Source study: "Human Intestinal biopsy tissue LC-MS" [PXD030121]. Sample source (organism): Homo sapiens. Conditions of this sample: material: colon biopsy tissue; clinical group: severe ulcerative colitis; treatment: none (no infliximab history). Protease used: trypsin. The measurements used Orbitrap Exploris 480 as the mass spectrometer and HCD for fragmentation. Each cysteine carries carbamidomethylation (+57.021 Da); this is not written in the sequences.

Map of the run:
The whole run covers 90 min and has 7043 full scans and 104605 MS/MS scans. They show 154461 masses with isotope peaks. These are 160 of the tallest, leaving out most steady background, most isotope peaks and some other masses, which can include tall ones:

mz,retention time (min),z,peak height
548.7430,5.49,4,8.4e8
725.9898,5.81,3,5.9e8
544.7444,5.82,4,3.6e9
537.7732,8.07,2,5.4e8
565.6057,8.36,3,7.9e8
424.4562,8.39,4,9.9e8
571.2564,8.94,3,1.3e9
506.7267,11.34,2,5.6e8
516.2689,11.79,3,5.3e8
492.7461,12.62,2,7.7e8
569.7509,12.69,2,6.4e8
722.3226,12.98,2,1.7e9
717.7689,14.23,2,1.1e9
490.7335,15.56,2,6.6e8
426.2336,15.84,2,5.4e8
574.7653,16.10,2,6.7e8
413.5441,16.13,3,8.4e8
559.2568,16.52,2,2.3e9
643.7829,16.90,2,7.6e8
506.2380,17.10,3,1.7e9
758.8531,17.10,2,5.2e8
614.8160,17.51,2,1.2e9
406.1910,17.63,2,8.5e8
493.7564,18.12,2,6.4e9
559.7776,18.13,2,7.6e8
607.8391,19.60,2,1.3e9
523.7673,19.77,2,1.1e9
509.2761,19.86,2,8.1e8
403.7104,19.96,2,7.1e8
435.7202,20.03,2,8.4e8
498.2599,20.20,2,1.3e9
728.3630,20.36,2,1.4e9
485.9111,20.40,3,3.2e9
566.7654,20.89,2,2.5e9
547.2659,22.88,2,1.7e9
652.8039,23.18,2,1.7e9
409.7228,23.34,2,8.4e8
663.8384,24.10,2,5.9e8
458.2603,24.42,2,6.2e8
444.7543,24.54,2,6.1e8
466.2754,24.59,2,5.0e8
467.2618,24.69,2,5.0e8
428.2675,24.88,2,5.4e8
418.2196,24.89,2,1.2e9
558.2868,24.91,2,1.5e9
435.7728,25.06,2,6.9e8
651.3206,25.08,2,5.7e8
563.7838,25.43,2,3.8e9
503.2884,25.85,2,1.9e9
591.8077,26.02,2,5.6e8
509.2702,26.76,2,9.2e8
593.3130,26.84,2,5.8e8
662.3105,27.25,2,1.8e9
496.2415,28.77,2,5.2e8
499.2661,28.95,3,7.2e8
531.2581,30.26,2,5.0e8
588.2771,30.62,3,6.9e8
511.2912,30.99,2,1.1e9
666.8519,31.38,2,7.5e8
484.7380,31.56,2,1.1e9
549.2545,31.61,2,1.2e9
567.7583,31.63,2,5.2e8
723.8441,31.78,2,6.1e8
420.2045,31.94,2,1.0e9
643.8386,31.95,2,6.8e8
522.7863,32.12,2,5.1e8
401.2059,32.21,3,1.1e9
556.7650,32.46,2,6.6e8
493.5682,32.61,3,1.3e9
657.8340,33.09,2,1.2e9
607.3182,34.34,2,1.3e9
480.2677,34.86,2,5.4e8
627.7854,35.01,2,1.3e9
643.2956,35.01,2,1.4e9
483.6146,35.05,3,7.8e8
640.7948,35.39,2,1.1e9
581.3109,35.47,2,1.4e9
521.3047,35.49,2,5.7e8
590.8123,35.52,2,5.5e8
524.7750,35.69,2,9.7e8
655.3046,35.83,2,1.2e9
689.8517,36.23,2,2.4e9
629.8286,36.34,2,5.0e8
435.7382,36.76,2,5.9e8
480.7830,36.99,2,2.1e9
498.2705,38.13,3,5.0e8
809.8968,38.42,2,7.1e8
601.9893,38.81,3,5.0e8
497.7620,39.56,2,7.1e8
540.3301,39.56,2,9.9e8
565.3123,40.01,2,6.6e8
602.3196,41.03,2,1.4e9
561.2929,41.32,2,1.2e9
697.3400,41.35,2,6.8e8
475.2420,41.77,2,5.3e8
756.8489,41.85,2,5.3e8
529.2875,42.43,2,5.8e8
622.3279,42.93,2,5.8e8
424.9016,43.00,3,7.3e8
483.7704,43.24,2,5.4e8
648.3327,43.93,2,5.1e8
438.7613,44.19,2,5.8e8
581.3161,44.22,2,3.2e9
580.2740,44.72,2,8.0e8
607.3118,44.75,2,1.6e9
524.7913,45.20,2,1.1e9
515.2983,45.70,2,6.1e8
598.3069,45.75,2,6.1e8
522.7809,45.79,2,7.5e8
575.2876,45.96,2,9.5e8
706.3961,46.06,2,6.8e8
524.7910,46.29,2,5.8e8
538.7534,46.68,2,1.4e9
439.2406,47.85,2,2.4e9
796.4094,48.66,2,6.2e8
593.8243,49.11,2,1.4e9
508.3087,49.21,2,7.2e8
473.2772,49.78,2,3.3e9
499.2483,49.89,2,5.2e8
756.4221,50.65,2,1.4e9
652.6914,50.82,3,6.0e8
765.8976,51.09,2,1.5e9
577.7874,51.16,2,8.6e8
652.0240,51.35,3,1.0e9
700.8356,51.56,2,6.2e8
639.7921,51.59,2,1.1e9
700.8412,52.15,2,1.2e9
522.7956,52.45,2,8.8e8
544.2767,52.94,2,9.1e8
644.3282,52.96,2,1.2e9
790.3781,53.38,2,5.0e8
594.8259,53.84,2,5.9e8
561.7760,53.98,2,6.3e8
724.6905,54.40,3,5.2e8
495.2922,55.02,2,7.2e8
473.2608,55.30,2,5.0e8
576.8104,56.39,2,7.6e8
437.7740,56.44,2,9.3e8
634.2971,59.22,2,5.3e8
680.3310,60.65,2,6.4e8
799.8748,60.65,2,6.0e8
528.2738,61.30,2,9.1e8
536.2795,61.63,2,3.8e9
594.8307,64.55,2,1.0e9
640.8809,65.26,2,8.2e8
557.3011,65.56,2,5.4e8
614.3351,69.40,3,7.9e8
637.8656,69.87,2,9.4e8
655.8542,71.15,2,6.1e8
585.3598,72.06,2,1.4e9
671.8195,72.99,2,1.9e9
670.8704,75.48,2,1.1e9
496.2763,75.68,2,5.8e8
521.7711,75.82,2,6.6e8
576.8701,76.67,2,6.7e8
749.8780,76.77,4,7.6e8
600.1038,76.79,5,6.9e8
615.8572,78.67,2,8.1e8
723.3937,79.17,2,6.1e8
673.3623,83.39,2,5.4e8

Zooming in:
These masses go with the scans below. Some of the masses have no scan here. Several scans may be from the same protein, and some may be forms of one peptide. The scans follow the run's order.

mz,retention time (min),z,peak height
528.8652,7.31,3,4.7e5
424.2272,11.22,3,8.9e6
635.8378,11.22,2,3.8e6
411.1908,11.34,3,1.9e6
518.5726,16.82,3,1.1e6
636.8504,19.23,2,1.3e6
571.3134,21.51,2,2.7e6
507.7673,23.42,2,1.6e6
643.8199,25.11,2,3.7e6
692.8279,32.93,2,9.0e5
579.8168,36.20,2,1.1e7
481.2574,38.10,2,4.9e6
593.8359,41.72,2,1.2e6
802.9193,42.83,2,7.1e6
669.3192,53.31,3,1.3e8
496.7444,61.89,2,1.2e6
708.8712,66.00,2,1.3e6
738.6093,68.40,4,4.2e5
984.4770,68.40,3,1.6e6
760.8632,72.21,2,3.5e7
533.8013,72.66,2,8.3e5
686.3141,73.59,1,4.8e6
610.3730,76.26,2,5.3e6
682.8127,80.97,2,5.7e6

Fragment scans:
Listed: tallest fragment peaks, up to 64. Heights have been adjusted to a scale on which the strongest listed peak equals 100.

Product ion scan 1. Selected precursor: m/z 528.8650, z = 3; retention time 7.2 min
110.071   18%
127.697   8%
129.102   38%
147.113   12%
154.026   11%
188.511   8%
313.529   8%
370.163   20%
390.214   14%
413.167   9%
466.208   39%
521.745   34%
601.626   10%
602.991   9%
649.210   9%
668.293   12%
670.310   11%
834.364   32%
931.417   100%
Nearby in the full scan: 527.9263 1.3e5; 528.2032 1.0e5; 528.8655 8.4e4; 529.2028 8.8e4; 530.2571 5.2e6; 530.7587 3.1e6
Possible peptides: no peptide assigned

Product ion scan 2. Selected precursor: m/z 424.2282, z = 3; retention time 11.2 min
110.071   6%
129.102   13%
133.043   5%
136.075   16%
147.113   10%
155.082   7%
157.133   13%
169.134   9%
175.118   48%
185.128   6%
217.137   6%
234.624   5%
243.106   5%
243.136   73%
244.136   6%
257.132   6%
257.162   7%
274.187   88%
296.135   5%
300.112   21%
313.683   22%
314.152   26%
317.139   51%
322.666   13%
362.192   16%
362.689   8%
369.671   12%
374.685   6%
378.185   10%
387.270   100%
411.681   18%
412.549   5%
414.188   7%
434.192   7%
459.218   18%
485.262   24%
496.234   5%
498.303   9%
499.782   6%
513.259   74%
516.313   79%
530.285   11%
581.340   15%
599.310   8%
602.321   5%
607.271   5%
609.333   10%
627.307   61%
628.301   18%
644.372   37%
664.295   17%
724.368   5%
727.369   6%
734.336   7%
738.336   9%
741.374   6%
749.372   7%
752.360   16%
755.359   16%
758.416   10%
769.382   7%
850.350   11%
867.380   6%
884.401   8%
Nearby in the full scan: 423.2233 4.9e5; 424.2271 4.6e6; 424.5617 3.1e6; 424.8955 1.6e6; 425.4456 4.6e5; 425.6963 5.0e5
Possible peptides:
  CRPVNQEIVR - 99%
From: Basement membrane-specific heparan sulfate proteoglycan core protein (HSPG2, P98160)
Peak annotations:
ion	m/z
y1	175.118
y2	274.187
y3	387.270
y4	516.313
y5	644.372
y6	758.416
b2	317.139
b3	414.188
b4	513.259
b4^2	257.132
b5	627.307
b5^2	314.152
b6	755.359
b6^2	378.185
b7	884.401
y2-NH3	257.162
y4-H2O	498.303
y5-H2O^2	313.683
b2-NH3	300.112
b4-NH3	496.234
b6-NH3	738.336
b6-NH3^2	369.671
b7-NH3	867.380
b7-NH3^2	434.192
a1	133.043
a4	485.262
a5	599.310
a6	727.369
int. NQ	243.106

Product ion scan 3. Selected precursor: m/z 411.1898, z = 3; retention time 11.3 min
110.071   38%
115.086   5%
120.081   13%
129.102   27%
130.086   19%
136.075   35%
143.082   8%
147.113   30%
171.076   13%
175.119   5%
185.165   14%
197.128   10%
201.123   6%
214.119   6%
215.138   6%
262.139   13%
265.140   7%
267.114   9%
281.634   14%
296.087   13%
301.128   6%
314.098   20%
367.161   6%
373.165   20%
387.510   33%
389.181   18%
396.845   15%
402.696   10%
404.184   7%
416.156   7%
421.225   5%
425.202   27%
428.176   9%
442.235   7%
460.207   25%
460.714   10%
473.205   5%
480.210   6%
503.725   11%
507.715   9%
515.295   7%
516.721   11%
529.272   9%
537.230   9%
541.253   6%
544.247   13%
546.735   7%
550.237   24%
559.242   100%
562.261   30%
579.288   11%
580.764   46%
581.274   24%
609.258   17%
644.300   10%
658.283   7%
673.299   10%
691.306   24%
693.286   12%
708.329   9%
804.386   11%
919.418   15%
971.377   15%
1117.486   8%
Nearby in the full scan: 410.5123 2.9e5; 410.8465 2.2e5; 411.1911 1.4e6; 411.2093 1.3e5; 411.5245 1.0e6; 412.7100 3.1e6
Possible peptides:
  AAT[-18.0106]SDLEHYDK - 85%
From: Nucleobindin-2 (NUCB2, P80303)
Peak annotations:
ion	m/z
y1	147.113
y2	262.139
y3	425.202
y4	562.261
y4^2	281.634
y5	691.306
y6	804.386
y6^2	402.696
y7	919.418
y7^2	460.207
y8^2	503.725
y10^2	580.764
y10^3	387.510
b2	143.082
b5	428.176
b8^2	404.184
y1-H2O	129.102
y1-NH3	130.086
y4-H2O	544.247
y5-H2O	673.299
a2	115.086
int. T[-18.0106]S	171.076
int. HY	301.128
int. HYD	416.156
immonium H	110.071
immonium Y	136.075

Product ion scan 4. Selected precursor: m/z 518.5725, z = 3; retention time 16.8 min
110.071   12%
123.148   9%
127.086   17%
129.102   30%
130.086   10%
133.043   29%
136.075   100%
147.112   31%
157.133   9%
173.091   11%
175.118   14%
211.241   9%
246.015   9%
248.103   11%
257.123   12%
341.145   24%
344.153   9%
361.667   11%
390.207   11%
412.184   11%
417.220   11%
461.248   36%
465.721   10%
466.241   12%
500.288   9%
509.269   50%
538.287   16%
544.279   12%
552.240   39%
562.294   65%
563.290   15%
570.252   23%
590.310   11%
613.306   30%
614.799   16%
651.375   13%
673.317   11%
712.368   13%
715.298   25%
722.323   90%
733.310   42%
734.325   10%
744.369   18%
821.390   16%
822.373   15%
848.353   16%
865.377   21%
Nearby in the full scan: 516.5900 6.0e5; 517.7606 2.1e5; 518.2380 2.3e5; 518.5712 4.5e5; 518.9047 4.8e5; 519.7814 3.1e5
Possible peptides:
  PQDAGTYVCTATNR - 99%
From: Basement membrane-specific heparan sulfate proteoglycan core protein (HSPG2, P98160)
Peak annotations:
ion	m/z
y1	175.118
y3	390.207
y4	461.248
y5	562.294
y6	722.323
y6^2	361.667
y7	821.390
b3	341.145
b4	412.184
b6	570.252
b7	733.310
y5-H2O	544.279
b6-H2O	552.240
b7-H2O	715.298
int. TA	173.091
immonium C(cam)	133.043
immonium Y	136.075

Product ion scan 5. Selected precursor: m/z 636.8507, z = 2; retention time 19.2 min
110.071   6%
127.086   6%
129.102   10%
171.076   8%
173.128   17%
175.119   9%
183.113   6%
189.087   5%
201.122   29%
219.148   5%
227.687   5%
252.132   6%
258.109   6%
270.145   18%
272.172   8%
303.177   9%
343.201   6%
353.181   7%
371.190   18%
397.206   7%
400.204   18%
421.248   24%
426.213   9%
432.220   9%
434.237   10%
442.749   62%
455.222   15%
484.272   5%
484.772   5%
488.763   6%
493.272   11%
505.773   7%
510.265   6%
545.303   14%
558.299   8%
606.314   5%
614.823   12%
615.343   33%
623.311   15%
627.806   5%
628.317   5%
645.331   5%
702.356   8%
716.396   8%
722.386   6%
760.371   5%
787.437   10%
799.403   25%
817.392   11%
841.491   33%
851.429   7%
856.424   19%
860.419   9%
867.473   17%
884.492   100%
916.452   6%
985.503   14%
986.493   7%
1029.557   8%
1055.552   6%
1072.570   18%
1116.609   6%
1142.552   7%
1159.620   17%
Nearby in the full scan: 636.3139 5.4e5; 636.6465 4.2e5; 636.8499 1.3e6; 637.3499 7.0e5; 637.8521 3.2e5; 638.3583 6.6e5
Possible peptides:
  ISSTPAK[+43.0058]LEQR - 90%
From: Basement membrane-specific heparan sulfate proteoglycan core protein (HSPG2, P98160)
Peak annotations:
ion	m/z
y1	175.119
y2	303.177
y3	432.220
y4	545.303
y5	716.396
y6	787.437
y7	884.492
y7^2	442.749
y8^2	493.272
y9	1072.570
y10	1159.620
b2	201.122
b8^2	421.248
y7-NH3	867.473
y7-NH3^2	434.237
y8-H2O^2	484.272
y9-NH3	1055.552
b2-H2O	183.113
b3-H2O	270.145
b4-H2O	371.190
a2	173.128
int. ST-H2O	171.076
int. ST	189.087
int. EQ	258.109
y8-H2O^2 isotope	484.772

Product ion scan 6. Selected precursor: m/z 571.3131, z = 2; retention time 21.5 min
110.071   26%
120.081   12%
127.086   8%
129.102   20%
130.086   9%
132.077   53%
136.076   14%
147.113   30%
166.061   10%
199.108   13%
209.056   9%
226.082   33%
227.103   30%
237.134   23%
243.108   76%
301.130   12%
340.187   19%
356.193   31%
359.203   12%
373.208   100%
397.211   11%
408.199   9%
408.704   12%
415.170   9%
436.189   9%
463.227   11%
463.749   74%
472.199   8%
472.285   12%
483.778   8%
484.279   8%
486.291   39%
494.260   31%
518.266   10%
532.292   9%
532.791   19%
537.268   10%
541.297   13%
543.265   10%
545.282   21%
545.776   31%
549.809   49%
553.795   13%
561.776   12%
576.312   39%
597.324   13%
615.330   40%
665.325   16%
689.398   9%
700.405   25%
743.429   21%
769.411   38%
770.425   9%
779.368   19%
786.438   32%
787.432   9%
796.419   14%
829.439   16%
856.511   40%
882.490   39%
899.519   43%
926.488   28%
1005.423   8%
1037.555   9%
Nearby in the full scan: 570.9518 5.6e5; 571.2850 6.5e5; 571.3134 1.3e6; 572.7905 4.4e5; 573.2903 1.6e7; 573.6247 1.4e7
Possible peptides:
  NQLK[+43.0058]ELPEK - 90%
From: Decorin (DCN, P07585)
Peak annotations:
ion	m/z
y1	147.113
y3	373.208
y4	486.291
y5	615.330
y6	786.438
y7	899.519
b2	243.108
b3	356.193
y1-H2O	129.102
y1-NH3	130.086
y5-H2O	597.324
y7-NH3	882.490
b2-NH3	226.082
int. ELP	340.187

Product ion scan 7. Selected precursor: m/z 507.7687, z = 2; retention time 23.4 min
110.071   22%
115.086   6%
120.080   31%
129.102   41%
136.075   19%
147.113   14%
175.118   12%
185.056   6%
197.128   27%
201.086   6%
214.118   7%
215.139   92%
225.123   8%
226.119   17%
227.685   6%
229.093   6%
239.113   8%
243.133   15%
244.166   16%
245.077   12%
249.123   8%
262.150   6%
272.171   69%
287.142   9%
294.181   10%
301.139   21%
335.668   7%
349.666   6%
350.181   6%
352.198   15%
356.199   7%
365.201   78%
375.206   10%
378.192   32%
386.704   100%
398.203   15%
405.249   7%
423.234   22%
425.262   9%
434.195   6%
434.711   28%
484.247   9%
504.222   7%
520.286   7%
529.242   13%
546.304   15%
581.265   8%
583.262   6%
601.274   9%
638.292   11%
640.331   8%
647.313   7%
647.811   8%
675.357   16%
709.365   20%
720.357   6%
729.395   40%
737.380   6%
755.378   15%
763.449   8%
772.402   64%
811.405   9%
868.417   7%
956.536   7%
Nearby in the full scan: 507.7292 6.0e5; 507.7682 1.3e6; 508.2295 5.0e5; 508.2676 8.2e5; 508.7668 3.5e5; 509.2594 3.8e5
Possible peptides:
  ELPEK[+43.0058]MPK - 90%
From: Decorin (DCN, P07585)
Peak annotations:
ion	m/z
y1	147.113
y2	244.166
y3	375.206
y4	546.304
y5	675.357
y6	772.402
y6^2	386.704
b2	243.133
b5	640.331
b7	868.417
b7^2	434.711
y1-H2O	129.102
y6-NH3	755.378
y6-NH3^2	378.192
b2-H2O	225.123
a2	215.139
int. PEK[+43.0058]	398.203
int. PEK[+43.0058]M	529.242

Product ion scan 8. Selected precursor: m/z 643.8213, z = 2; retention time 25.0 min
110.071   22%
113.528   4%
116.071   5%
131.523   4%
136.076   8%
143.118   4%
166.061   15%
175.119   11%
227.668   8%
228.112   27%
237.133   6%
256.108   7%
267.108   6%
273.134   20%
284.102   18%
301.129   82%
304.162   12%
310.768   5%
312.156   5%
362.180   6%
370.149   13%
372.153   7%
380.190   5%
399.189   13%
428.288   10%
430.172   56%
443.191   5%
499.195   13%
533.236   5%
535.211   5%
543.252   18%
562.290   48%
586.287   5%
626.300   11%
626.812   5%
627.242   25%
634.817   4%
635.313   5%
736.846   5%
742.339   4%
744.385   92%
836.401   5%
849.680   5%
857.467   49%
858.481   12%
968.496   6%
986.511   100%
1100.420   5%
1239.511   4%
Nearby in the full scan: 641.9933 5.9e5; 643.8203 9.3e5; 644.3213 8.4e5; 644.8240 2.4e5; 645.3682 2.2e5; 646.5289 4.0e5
Possible peptides:
  YHELPTLEER - 99%
From: Nectin-2 (NECTIN2, Q92692)
Peak annotations:
ion	m/z
y1	175.119
y2	304.162
y6	744.385
y7	857.467
y8	986.511
y9^2	562.290
b2	301.129
b3	430.172
b4	543.252
y8-H2O	968.496
b6-H2O^2	362.180
a2	273.134
parent-H2O^2	634.817
parent-NH3^2	635.313
int. HE	267.108
int. HEL	380.190
immonium H	110.071
immonium Y	136.076

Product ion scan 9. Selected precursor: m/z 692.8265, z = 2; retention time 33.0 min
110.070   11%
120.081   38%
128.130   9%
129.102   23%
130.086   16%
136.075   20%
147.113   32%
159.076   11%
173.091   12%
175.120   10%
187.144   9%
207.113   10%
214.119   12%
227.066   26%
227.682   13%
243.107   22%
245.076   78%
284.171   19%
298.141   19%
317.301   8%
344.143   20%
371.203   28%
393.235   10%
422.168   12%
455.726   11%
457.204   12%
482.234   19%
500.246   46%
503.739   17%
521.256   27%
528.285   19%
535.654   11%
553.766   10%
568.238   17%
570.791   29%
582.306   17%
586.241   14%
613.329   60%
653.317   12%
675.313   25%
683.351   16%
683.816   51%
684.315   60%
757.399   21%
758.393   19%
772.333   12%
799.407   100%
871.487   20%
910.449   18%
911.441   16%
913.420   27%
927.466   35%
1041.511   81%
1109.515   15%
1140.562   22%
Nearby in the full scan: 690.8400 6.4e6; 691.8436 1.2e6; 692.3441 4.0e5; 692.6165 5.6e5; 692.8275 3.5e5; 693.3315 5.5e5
Possible peptides:
  EDVNQWLESHK - 99%
From: Sterile alpha motif domain-containing protein 9 (SAMD9, Q5K651)
Peak annotations:
ion	m/z
y1	147.113
y2	284.171
y3	371.203
y4	500.246
y5	613.329
y6	799.407
y7	927.466
y8	1041.511
y8^2	521.256
y9	1140.562
y9^2	570.791
b2	245.076
b3	344.143
b5	586.241
b6	772.333
y1-H2O	129.102
y1-NH3	130.086
y4-H2O	482.234
y7-NH3	910.449
y7-NH3^2	455.726
b2-H2O	227.066
b5-H2O	568.238
parent-H2O^2	683.816
parent-NH3^2	684.315
int. VN	214.119
int. NQ	243.107
int. DVNQ	457.204
immonium H	110.070

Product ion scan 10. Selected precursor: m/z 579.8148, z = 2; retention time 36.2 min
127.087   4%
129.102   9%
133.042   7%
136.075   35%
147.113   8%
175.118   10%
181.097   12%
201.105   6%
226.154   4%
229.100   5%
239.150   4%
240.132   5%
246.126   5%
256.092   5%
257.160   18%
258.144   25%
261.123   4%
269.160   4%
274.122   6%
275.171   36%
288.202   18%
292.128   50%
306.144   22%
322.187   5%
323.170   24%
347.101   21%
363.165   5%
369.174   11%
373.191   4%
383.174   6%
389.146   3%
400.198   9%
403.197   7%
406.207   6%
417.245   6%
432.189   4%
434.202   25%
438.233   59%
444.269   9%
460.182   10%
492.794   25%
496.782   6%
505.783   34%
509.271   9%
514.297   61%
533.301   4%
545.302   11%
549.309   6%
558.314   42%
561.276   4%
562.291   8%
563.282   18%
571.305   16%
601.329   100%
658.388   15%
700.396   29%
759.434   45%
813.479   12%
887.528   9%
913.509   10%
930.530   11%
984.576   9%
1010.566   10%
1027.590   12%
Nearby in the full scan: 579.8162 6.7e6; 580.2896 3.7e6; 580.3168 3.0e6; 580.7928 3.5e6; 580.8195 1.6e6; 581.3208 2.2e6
Possible peptides:
  MPK[+43.0058]TLQELR - 90%
From: Decorin (DCN, P07585)
Peak annotations:
ion	m/z
y1	175.118
y2	288.202
y3	417.245
y4	545.302
y5	658.388
y6	759.434
y7	930.530
y8	1027.590
y8^2	514.297
b2	229.100
b3	400.198
y7-NH3	913.509
y8-NH3	1010.566
y8-NH3^2	505.783
b3-NH3	383.174
a2	201.105
parent-NH3^2	571.305

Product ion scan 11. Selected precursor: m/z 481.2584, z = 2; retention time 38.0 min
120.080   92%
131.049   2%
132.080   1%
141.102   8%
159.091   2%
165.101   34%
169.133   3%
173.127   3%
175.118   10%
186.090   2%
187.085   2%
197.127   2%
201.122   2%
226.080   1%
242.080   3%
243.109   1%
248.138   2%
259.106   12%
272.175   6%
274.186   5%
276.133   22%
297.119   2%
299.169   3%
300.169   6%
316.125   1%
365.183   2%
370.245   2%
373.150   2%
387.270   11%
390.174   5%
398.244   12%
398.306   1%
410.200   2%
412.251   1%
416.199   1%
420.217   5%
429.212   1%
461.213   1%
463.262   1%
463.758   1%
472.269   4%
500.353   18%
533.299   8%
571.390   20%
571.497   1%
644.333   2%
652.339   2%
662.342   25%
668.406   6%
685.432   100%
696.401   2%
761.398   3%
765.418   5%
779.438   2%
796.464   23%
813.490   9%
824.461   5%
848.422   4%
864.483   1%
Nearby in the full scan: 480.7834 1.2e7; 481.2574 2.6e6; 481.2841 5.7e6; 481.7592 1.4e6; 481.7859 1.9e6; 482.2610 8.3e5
Possible peptides:
  LWEISTGR - 85%
From: Cleavage stimulation factor subunit 1 (CSTF1, Q05048)
Peak annotations:
ion	m/z
y1	175.118
y4	420.217
y5	533.299
y6	662.342
y7	848.422
b2	300.169
b3	429.212
y6-H2O	644.333
y7-NH3^2	416.199
a2	272.175
immonium W	159.091

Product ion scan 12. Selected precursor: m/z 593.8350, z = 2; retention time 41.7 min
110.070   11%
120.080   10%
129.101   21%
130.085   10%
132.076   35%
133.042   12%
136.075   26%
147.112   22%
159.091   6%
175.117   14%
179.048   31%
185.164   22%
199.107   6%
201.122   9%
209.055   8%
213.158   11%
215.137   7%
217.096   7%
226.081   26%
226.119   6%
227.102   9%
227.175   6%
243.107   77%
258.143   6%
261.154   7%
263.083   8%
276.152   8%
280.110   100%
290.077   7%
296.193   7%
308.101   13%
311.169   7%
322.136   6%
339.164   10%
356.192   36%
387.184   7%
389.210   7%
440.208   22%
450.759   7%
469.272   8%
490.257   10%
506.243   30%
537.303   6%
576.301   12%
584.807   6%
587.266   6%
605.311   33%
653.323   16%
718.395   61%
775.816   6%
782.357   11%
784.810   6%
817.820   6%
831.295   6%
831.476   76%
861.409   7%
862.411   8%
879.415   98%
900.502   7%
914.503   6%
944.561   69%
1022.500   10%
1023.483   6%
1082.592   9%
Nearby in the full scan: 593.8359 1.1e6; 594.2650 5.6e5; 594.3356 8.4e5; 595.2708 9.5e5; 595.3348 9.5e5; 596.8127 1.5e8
Possible peptides:
  NQLLLVTEEK - 99%
From: MORC family CW-type zinc finger protein 3 (MORC3, Q14149)
Peak annotations:
ion	m/z
y1	147.112
y2	276.152
y4	506.243
y5	605.311
y6	718.395
y7	831.476
y8	944.561
b2	243.107
b3	356.192
b4	469.272
y1-H2O	129.101
y1-NH3	130.085
y2-H2O	258.143
y3-H2O	387.184
b2-NH3	226.081
b3-NH3	339.164
int. LV-CO	185.164
int. VT	201.122
int. LV	213.158
int. LL	227.175

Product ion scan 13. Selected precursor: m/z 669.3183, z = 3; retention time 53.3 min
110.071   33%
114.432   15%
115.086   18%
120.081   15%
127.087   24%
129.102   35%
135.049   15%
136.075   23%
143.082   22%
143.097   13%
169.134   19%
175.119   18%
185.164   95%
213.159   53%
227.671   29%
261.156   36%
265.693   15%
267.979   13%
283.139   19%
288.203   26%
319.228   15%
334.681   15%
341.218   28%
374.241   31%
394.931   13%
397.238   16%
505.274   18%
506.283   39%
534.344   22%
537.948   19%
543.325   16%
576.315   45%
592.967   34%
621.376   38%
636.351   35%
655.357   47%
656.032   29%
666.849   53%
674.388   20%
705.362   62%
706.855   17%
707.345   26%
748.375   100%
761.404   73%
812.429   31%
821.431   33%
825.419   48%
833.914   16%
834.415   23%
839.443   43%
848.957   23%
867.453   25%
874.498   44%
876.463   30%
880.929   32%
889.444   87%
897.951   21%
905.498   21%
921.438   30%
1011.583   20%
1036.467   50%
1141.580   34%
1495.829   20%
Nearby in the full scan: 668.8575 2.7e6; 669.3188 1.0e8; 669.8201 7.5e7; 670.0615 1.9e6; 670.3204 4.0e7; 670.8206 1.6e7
Possible peptides:
  LIHGLSMSMDSEEAMINK - 99%
From: Cullin-2 (CUL2, Q13617)
Peak annotations:
ion	m/z
y2	261.156
y3	374.241
y4	505.274
y5	576.315
y6	705.362
y7	834.415
y8	921.438
y9	1036.467
b5	534.344
b6	621.376
b8	839.443
y1-H2O	129.102
b8-H2O	821.431
immonium H	110.071

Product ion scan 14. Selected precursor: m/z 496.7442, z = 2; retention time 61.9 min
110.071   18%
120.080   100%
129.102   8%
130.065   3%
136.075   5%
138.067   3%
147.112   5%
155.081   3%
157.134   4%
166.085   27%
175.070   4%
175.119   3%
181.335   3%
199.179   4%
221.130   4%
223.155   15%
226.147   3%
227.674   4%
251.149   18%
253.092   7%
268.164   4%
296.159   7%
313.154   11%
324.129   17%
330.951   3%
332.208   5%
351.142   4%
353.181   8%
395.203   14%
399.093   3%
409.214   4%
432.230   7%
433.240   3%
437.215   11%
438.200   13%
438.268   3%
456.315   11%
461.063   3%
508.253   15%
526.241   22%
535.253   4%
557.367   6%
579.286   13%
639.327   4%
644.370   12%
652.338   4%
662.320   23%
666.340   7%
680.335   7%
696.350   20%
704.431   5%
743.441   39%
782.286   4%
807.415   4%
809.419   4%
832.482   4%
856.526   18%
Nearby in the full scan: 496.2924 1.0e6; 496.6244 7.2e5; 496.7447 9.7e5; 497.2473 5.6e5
Possible peptides:
  DHAIAATFF - 99%
From: Myeloid-associated differentiation marker (MYADM, Q96S97)
Peak annotations:
ion	m/z
y1	166.085
y2	313.154
b2	253.092
b3	324.129
b4	437.215
b5	508.253
b6	579.286
b7	680.335
b7-H2O	662.320
a7	652.338
immonium H	110.071
immonium F	120.080

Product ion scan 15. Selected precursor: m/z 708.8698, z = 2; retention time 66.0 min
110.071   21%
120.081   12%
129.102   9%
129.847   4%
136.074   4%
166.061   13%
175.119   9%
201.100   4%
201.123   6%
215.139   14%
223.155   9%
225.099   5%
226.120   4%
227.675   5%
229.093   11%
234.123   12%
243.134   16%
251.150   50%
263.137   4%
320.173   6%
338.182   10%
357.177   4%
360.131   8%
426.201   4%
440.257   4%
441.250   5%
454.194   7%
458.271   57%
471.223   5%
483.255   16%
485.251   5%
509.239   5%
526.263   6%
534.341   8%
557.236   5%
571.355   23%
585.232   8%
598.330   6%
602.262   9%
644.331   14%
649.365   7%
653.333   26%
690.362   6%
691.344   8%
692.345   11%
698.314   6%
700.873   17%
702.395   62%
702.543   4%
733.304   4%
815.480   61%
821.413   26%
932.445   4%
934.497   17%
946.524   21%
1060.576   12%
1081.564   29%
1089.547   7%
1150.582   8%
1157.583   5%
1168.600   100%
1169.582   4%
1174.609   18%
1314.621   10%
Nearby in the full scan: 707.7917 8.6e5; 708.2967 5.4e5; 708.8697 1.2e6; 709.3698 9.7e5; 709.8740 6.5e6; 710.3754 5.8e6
Possible peptides:
  LENNMLMLPSVR - 99%
From: Basement membrane-specific heparan sulfate proteoglycan core protein (HSPG2, P98160)
Peak annotations:
ion	m/z
y1	175.119
y4	458.271
y5	571.355
y6	702.395
y7	815.480
y8	946.524
y9	1060.576
y10	1174.609
b2	243.134
b3	357.177
b4	471.223
b5	602.262
y4-H2O	440.257
y4-NH3	441.250
y10-NH3	1157.583
b4-NH3	454.194
b5-NH3	585.232
b6-NH3	698.314
a2	215.139
int. NNM	360.131

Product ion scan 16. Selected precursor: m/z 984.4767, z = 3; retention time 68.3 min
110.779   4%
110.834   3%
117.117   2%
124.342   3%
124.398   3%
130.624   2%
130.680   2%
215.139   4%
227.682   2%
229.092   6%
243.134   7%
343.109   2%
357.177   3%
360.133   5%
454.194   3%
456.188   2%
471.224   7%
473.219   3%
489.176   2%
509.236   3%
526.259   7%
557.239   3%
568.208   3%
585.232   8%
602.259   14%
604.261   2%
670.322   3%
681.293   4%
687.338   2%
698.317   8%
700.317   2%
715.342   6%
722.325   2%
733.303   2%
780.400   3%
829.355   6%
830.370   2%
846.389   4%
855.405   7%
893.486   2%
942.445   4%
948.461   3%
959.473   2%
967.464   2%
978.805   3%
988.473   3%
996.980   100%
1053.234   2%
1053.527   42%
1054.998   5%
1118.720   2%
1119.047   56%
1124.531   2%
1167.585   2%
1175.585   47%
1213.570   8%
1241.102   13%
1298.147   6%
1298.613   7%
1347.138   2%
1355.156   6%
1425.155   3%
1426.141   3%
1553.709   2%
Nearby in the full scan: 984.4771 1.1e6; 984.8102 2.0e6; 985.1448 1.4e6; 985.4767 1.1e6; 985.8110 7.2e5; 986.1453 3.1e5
Relative to scan 15, the neutral mass is about 1534.68 Da heavier. The peaks in common include that scan's b2, b3, b4 and b5.
Possible peptides:
  LENNMLMLPSVRPQDAGTYVCTATNR - 90%
From: Basement membrane-specific heparan sulfate proteoglycan core protein (HSPG2, P98160)
Peak annotations:
ion	m/z
y6	722.325
y11	1213.570
y14	1553.709
y15^2	855.405
y17^2	948.461
y18^2	996.980
y19^2	1053.527
y20^2	1119.047
y21^2	1175.585
y22^2	1241.102
y23^2	1298.147
y24^2	1355.156
b2	243.134
b3	357.177
b4	471.224
b5	602.259
b6	715.342
b7	846.389
b8	959.473
y10-H2O	1124.531
y18-NH3^2	988.473
b4-NH3	454.194
b5-NH3	585.232
b6-NH3	698.317
b7-NH3	829.355
b8-NH3	942.445
a2	215.139
parent-NH3^3	978.805
int. NN	229.092
int. NNM	360.133
int. NNML	473.219
int. ENNM	489.176

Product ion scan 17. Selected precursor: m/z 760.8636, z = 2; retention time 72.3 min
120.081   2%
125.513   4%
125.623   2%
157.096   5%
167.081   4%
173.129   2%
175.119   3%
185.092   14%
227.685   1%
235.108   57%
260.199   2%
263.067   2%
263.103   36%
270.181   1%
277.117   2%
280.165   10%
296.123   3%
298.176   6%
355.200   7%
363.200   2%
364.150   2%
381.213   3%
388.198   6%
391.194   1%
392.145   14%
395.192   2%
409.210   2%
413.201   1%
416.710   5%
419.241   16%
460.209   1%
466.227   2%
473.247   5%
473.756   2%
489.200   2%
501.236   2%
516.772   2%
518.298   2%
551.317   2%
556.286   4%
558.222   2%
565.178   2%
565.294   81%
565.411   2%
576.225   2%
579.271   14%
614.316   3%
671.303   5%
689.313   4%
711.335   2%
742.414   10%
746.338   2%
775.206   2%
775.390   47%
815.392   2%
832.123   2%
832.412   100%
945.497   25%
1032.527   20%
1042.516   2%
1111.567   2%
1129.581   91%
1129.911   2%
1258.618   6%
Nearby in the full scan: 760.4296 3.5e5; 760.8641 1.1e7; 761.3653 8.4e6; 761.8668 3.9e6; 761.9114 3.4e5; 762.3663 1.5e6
Possible peptides:
  DFEPSLGPVCPFR - 99%
From: Decorin (DCN, P07585)
Peak annotations:
ion	m/z
y1	175.119
y3	419.241
y4	579.271
y6	775.390
y6^2	388.198
y7	832.412
y7^2	416.710
y8	945.497
y8^2	473.247
y9	1032.527
y9^2	516.772
y10	1129.581
y10^2	565.294
y11	1258.618
b2	263.103
b3	392.145
b4	489.200
b5	576.225
b6	689.313
b7	746.338
y7-NH3	815.392
y10-H2O	1111.567
y10-H2O^2	556.286
b5-H2O	558.222
b6-H2O	671.303
a2	235.108
a3	364.150
int. PS-CO	157.096
int. PS-H2O	167.081
int. PS	185.092
int. FE	277.117
int. PSL-H2O	280.165
int. PSL	298.176
int. PSLG	355.200
int. PSLGPV	551.317
immonium F	120.081

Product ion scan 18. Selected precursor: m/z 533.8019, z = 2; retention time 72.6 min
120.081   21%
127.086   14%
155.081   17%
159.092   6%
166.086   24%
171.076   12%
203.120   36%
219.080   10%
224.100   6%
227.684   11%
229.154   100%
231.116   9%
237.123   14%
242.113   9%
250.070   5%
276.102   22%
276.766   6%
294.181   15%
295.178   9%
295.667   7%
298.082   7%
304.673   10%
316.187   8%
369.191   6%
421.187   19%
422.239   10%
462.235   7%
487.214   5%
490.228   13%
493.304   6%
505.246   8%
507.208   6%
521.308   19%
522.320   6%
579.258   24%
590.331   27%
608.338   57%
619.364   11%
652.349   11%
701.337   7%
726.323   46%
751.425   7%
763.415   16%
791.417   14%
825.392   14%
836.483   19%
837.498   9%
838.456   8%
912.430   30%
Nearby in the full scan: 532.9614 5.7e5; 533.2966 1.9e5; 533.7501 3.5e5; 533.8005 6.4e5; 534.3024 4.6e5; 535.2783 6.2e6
Possible peptides:
  MVPPVQVSPL - 55%
From: ATP synthase F(0) complex subunit e, mitochondrial (ATP5ME, P56385), if the peptide is right
Peak annotations:
ion	m/z
y2	229.154
y3	316.187
y8	836.483
b2	231.116
b6	652.349
b7	751.425
b8	838.456
a2	203.120
int. VPP	294.181
int. PPVQ	422.239
int. PPVQV	521.308
int. PPVQVS	608.338

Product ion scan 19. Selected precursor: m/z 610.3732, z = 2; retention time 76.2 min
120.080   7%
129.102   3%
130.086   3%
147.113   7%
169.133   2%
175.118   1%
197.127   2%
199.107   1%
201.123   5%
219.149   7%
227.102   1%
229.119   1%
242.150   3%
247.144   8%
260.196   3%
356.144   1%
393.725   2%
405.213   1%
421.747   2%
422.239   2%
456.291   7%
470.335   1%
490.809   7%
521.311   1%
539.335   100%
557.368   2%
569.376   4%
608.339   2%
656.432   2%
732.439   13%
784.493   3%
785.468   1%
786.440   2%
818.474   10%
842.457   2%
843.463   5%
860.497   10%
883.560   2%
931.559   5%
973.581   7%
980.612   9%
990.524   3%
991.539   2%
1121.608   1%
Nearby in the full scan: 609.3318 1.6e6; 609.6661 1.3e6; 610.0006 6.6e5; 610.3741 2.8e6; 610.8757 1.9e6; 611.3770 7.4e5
Possible peptides:
  [+43.0058]-VPPVQVSPLIK - 90%
From: ATP synthase F(0) complex subunit e, mitochondrial (ATP5ME, P56385)
Peak annotations:
ion	m/z
y1	147.113
y2	260.196
y4	470.335
y5	557.368
y6	656.432
y7	784.493
y8	883.560
y9	980.612
y9^2	490.809
y10^2	539.335
y1-H2O	129.102
y1-NH3	130.086
int. PV-CO	169.133
int. PV	197.127
int. PPVQ	422.239
int. PPVQVS	608.339

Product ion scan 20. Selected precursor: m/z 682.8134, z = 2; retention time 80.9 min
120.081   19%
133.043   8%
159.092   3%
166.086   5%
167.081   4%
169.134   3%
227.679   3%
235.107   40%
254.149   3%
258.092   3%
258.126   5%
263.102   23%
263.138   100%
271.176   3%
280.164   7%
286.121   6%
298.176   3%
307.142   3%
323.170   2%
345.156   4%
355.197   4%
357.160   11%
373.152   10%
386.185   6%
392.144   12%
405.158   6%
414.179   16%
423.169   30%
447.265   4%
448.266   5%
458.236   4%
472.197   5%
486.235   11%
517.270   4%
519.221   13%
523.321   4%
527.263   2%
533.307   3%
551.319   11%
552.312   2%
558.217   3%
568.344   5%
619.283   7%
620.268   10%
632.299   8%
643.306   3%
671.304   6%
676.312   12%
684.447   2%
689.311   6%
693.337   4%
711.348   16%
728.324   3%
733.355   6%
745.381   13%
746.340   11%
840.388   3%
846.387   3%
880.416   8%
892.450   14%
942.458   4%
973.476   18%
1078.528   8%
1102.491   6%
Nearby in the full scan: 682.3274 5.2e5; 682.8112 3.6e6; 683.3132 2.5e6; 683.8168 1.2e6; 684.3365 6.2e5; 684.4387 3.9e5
Compared with scan 17, the neutral mass is about 156.10 Da lighter. Shared peaks include scan 17's b2, b3, b6 and b7. Shifted by that mass: that scan's y3 to 263.138 (y2 here), y4 to 423.169 (y3 here), y6 to 619.283 (y5 here), y7 to 676.312 (y6 here), y10 to 973.476 (y9 here).
Possible peptides:
  DFEPSLGPVCPF - 99%
From: Decorin (DCN, P07585)
Peak annotations:
ion	m/z
y1	166.086
y2	263.138
y3	423.169
y5	619.283
y6	676.312
y9	973.476
b2	263.102
b3	392.144
b6	689.311
b7	746.340
b9	942.458
b10	1102.491
y3-H2O	405.158
b5-H2O	558.217
b6-H2O	671.304
b7-H2O	728.324
a2	235.107
int. GPV	254.149
int. CP	258.092
int. PSL-H2O	280.164
int. PSL	298.176
int. PSLG	355.197
int. PVC	357.160
int. GPVC	414.179
int. PSLGPV	551.319
immonium F	120.081
immonium C(cam)	133.043

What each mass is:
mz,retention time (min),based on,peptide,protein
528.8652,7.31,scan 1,unknown,-
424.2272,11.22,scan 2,CRPVNQEIVR,HSPG2
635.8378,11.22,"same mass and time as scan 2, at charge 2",CRPVNQEIVR,HSPG2
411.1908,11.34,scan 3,AAT[-18.0106]SDLEHYDK,NUCB2
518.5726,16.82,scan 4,PQDAGTYVCTATNR,HSPG2
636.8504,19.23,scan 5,ISSTPAK[+43.0058]LEQR,HSPG2
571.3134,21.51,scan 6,NQLK[+43.0058]ELPEK,DCN
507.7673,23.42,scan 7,ELPEK[+43.0058]MPK,DCN
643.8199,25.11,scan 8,YHELPTLEER,NECTIN2
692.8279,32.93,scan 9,EDVNQWLESHK,SAMD9
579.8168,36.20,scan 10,MPK[+43.0058]TLQELR,DCN
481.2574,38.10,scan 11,LWEISTGR,CSTF1
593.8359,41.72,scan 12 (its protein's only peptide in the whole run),NQLLLVTEEK,MORC3 (rests on one peptide)
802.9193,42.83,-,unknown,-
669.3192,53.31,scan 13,LIHGLSMSMDSEEAMINK,CUL2
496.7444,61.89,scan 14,DHAIAATFF,MYADM
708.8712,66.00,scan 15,LENNMLMLPSVR,HSPG2
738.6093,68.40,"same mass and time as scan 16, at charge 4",LENNMLMLPSVRPQDAGTYVCTATNR,HSPG2
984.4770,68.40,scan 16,LENNMLMLPSVRPQDAGTYVCTATNR,HSPG2
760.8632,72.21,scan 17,DFEPSLGPVCPFR,DCN
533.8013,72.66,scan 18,MVPPVQVSPL (uncertain),"ATP5ME, if the peptide is right"
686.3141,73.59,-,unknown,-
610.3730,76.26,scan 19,[+43.0058]-VPPVQVSPLIK,ATP5ME
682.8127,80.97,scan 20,DFEPSLGPVCPF,DCN

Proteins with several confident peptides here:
- Scans 2, 4, 5, 15 and 16: 5 peptides of Basement membrane-specific heparan sulfate proteoglycan core protein (HSPG2, P98160). These scans cover residues 869-878, 3149-3159 and 3621-3646 of its 4391 residues.
- Scans 6, 7, 10, 17 and 20: 5 peptides of Decorin (DCN, P07585). These scans cover residues 45-57 and 139-156 of its 359 residues.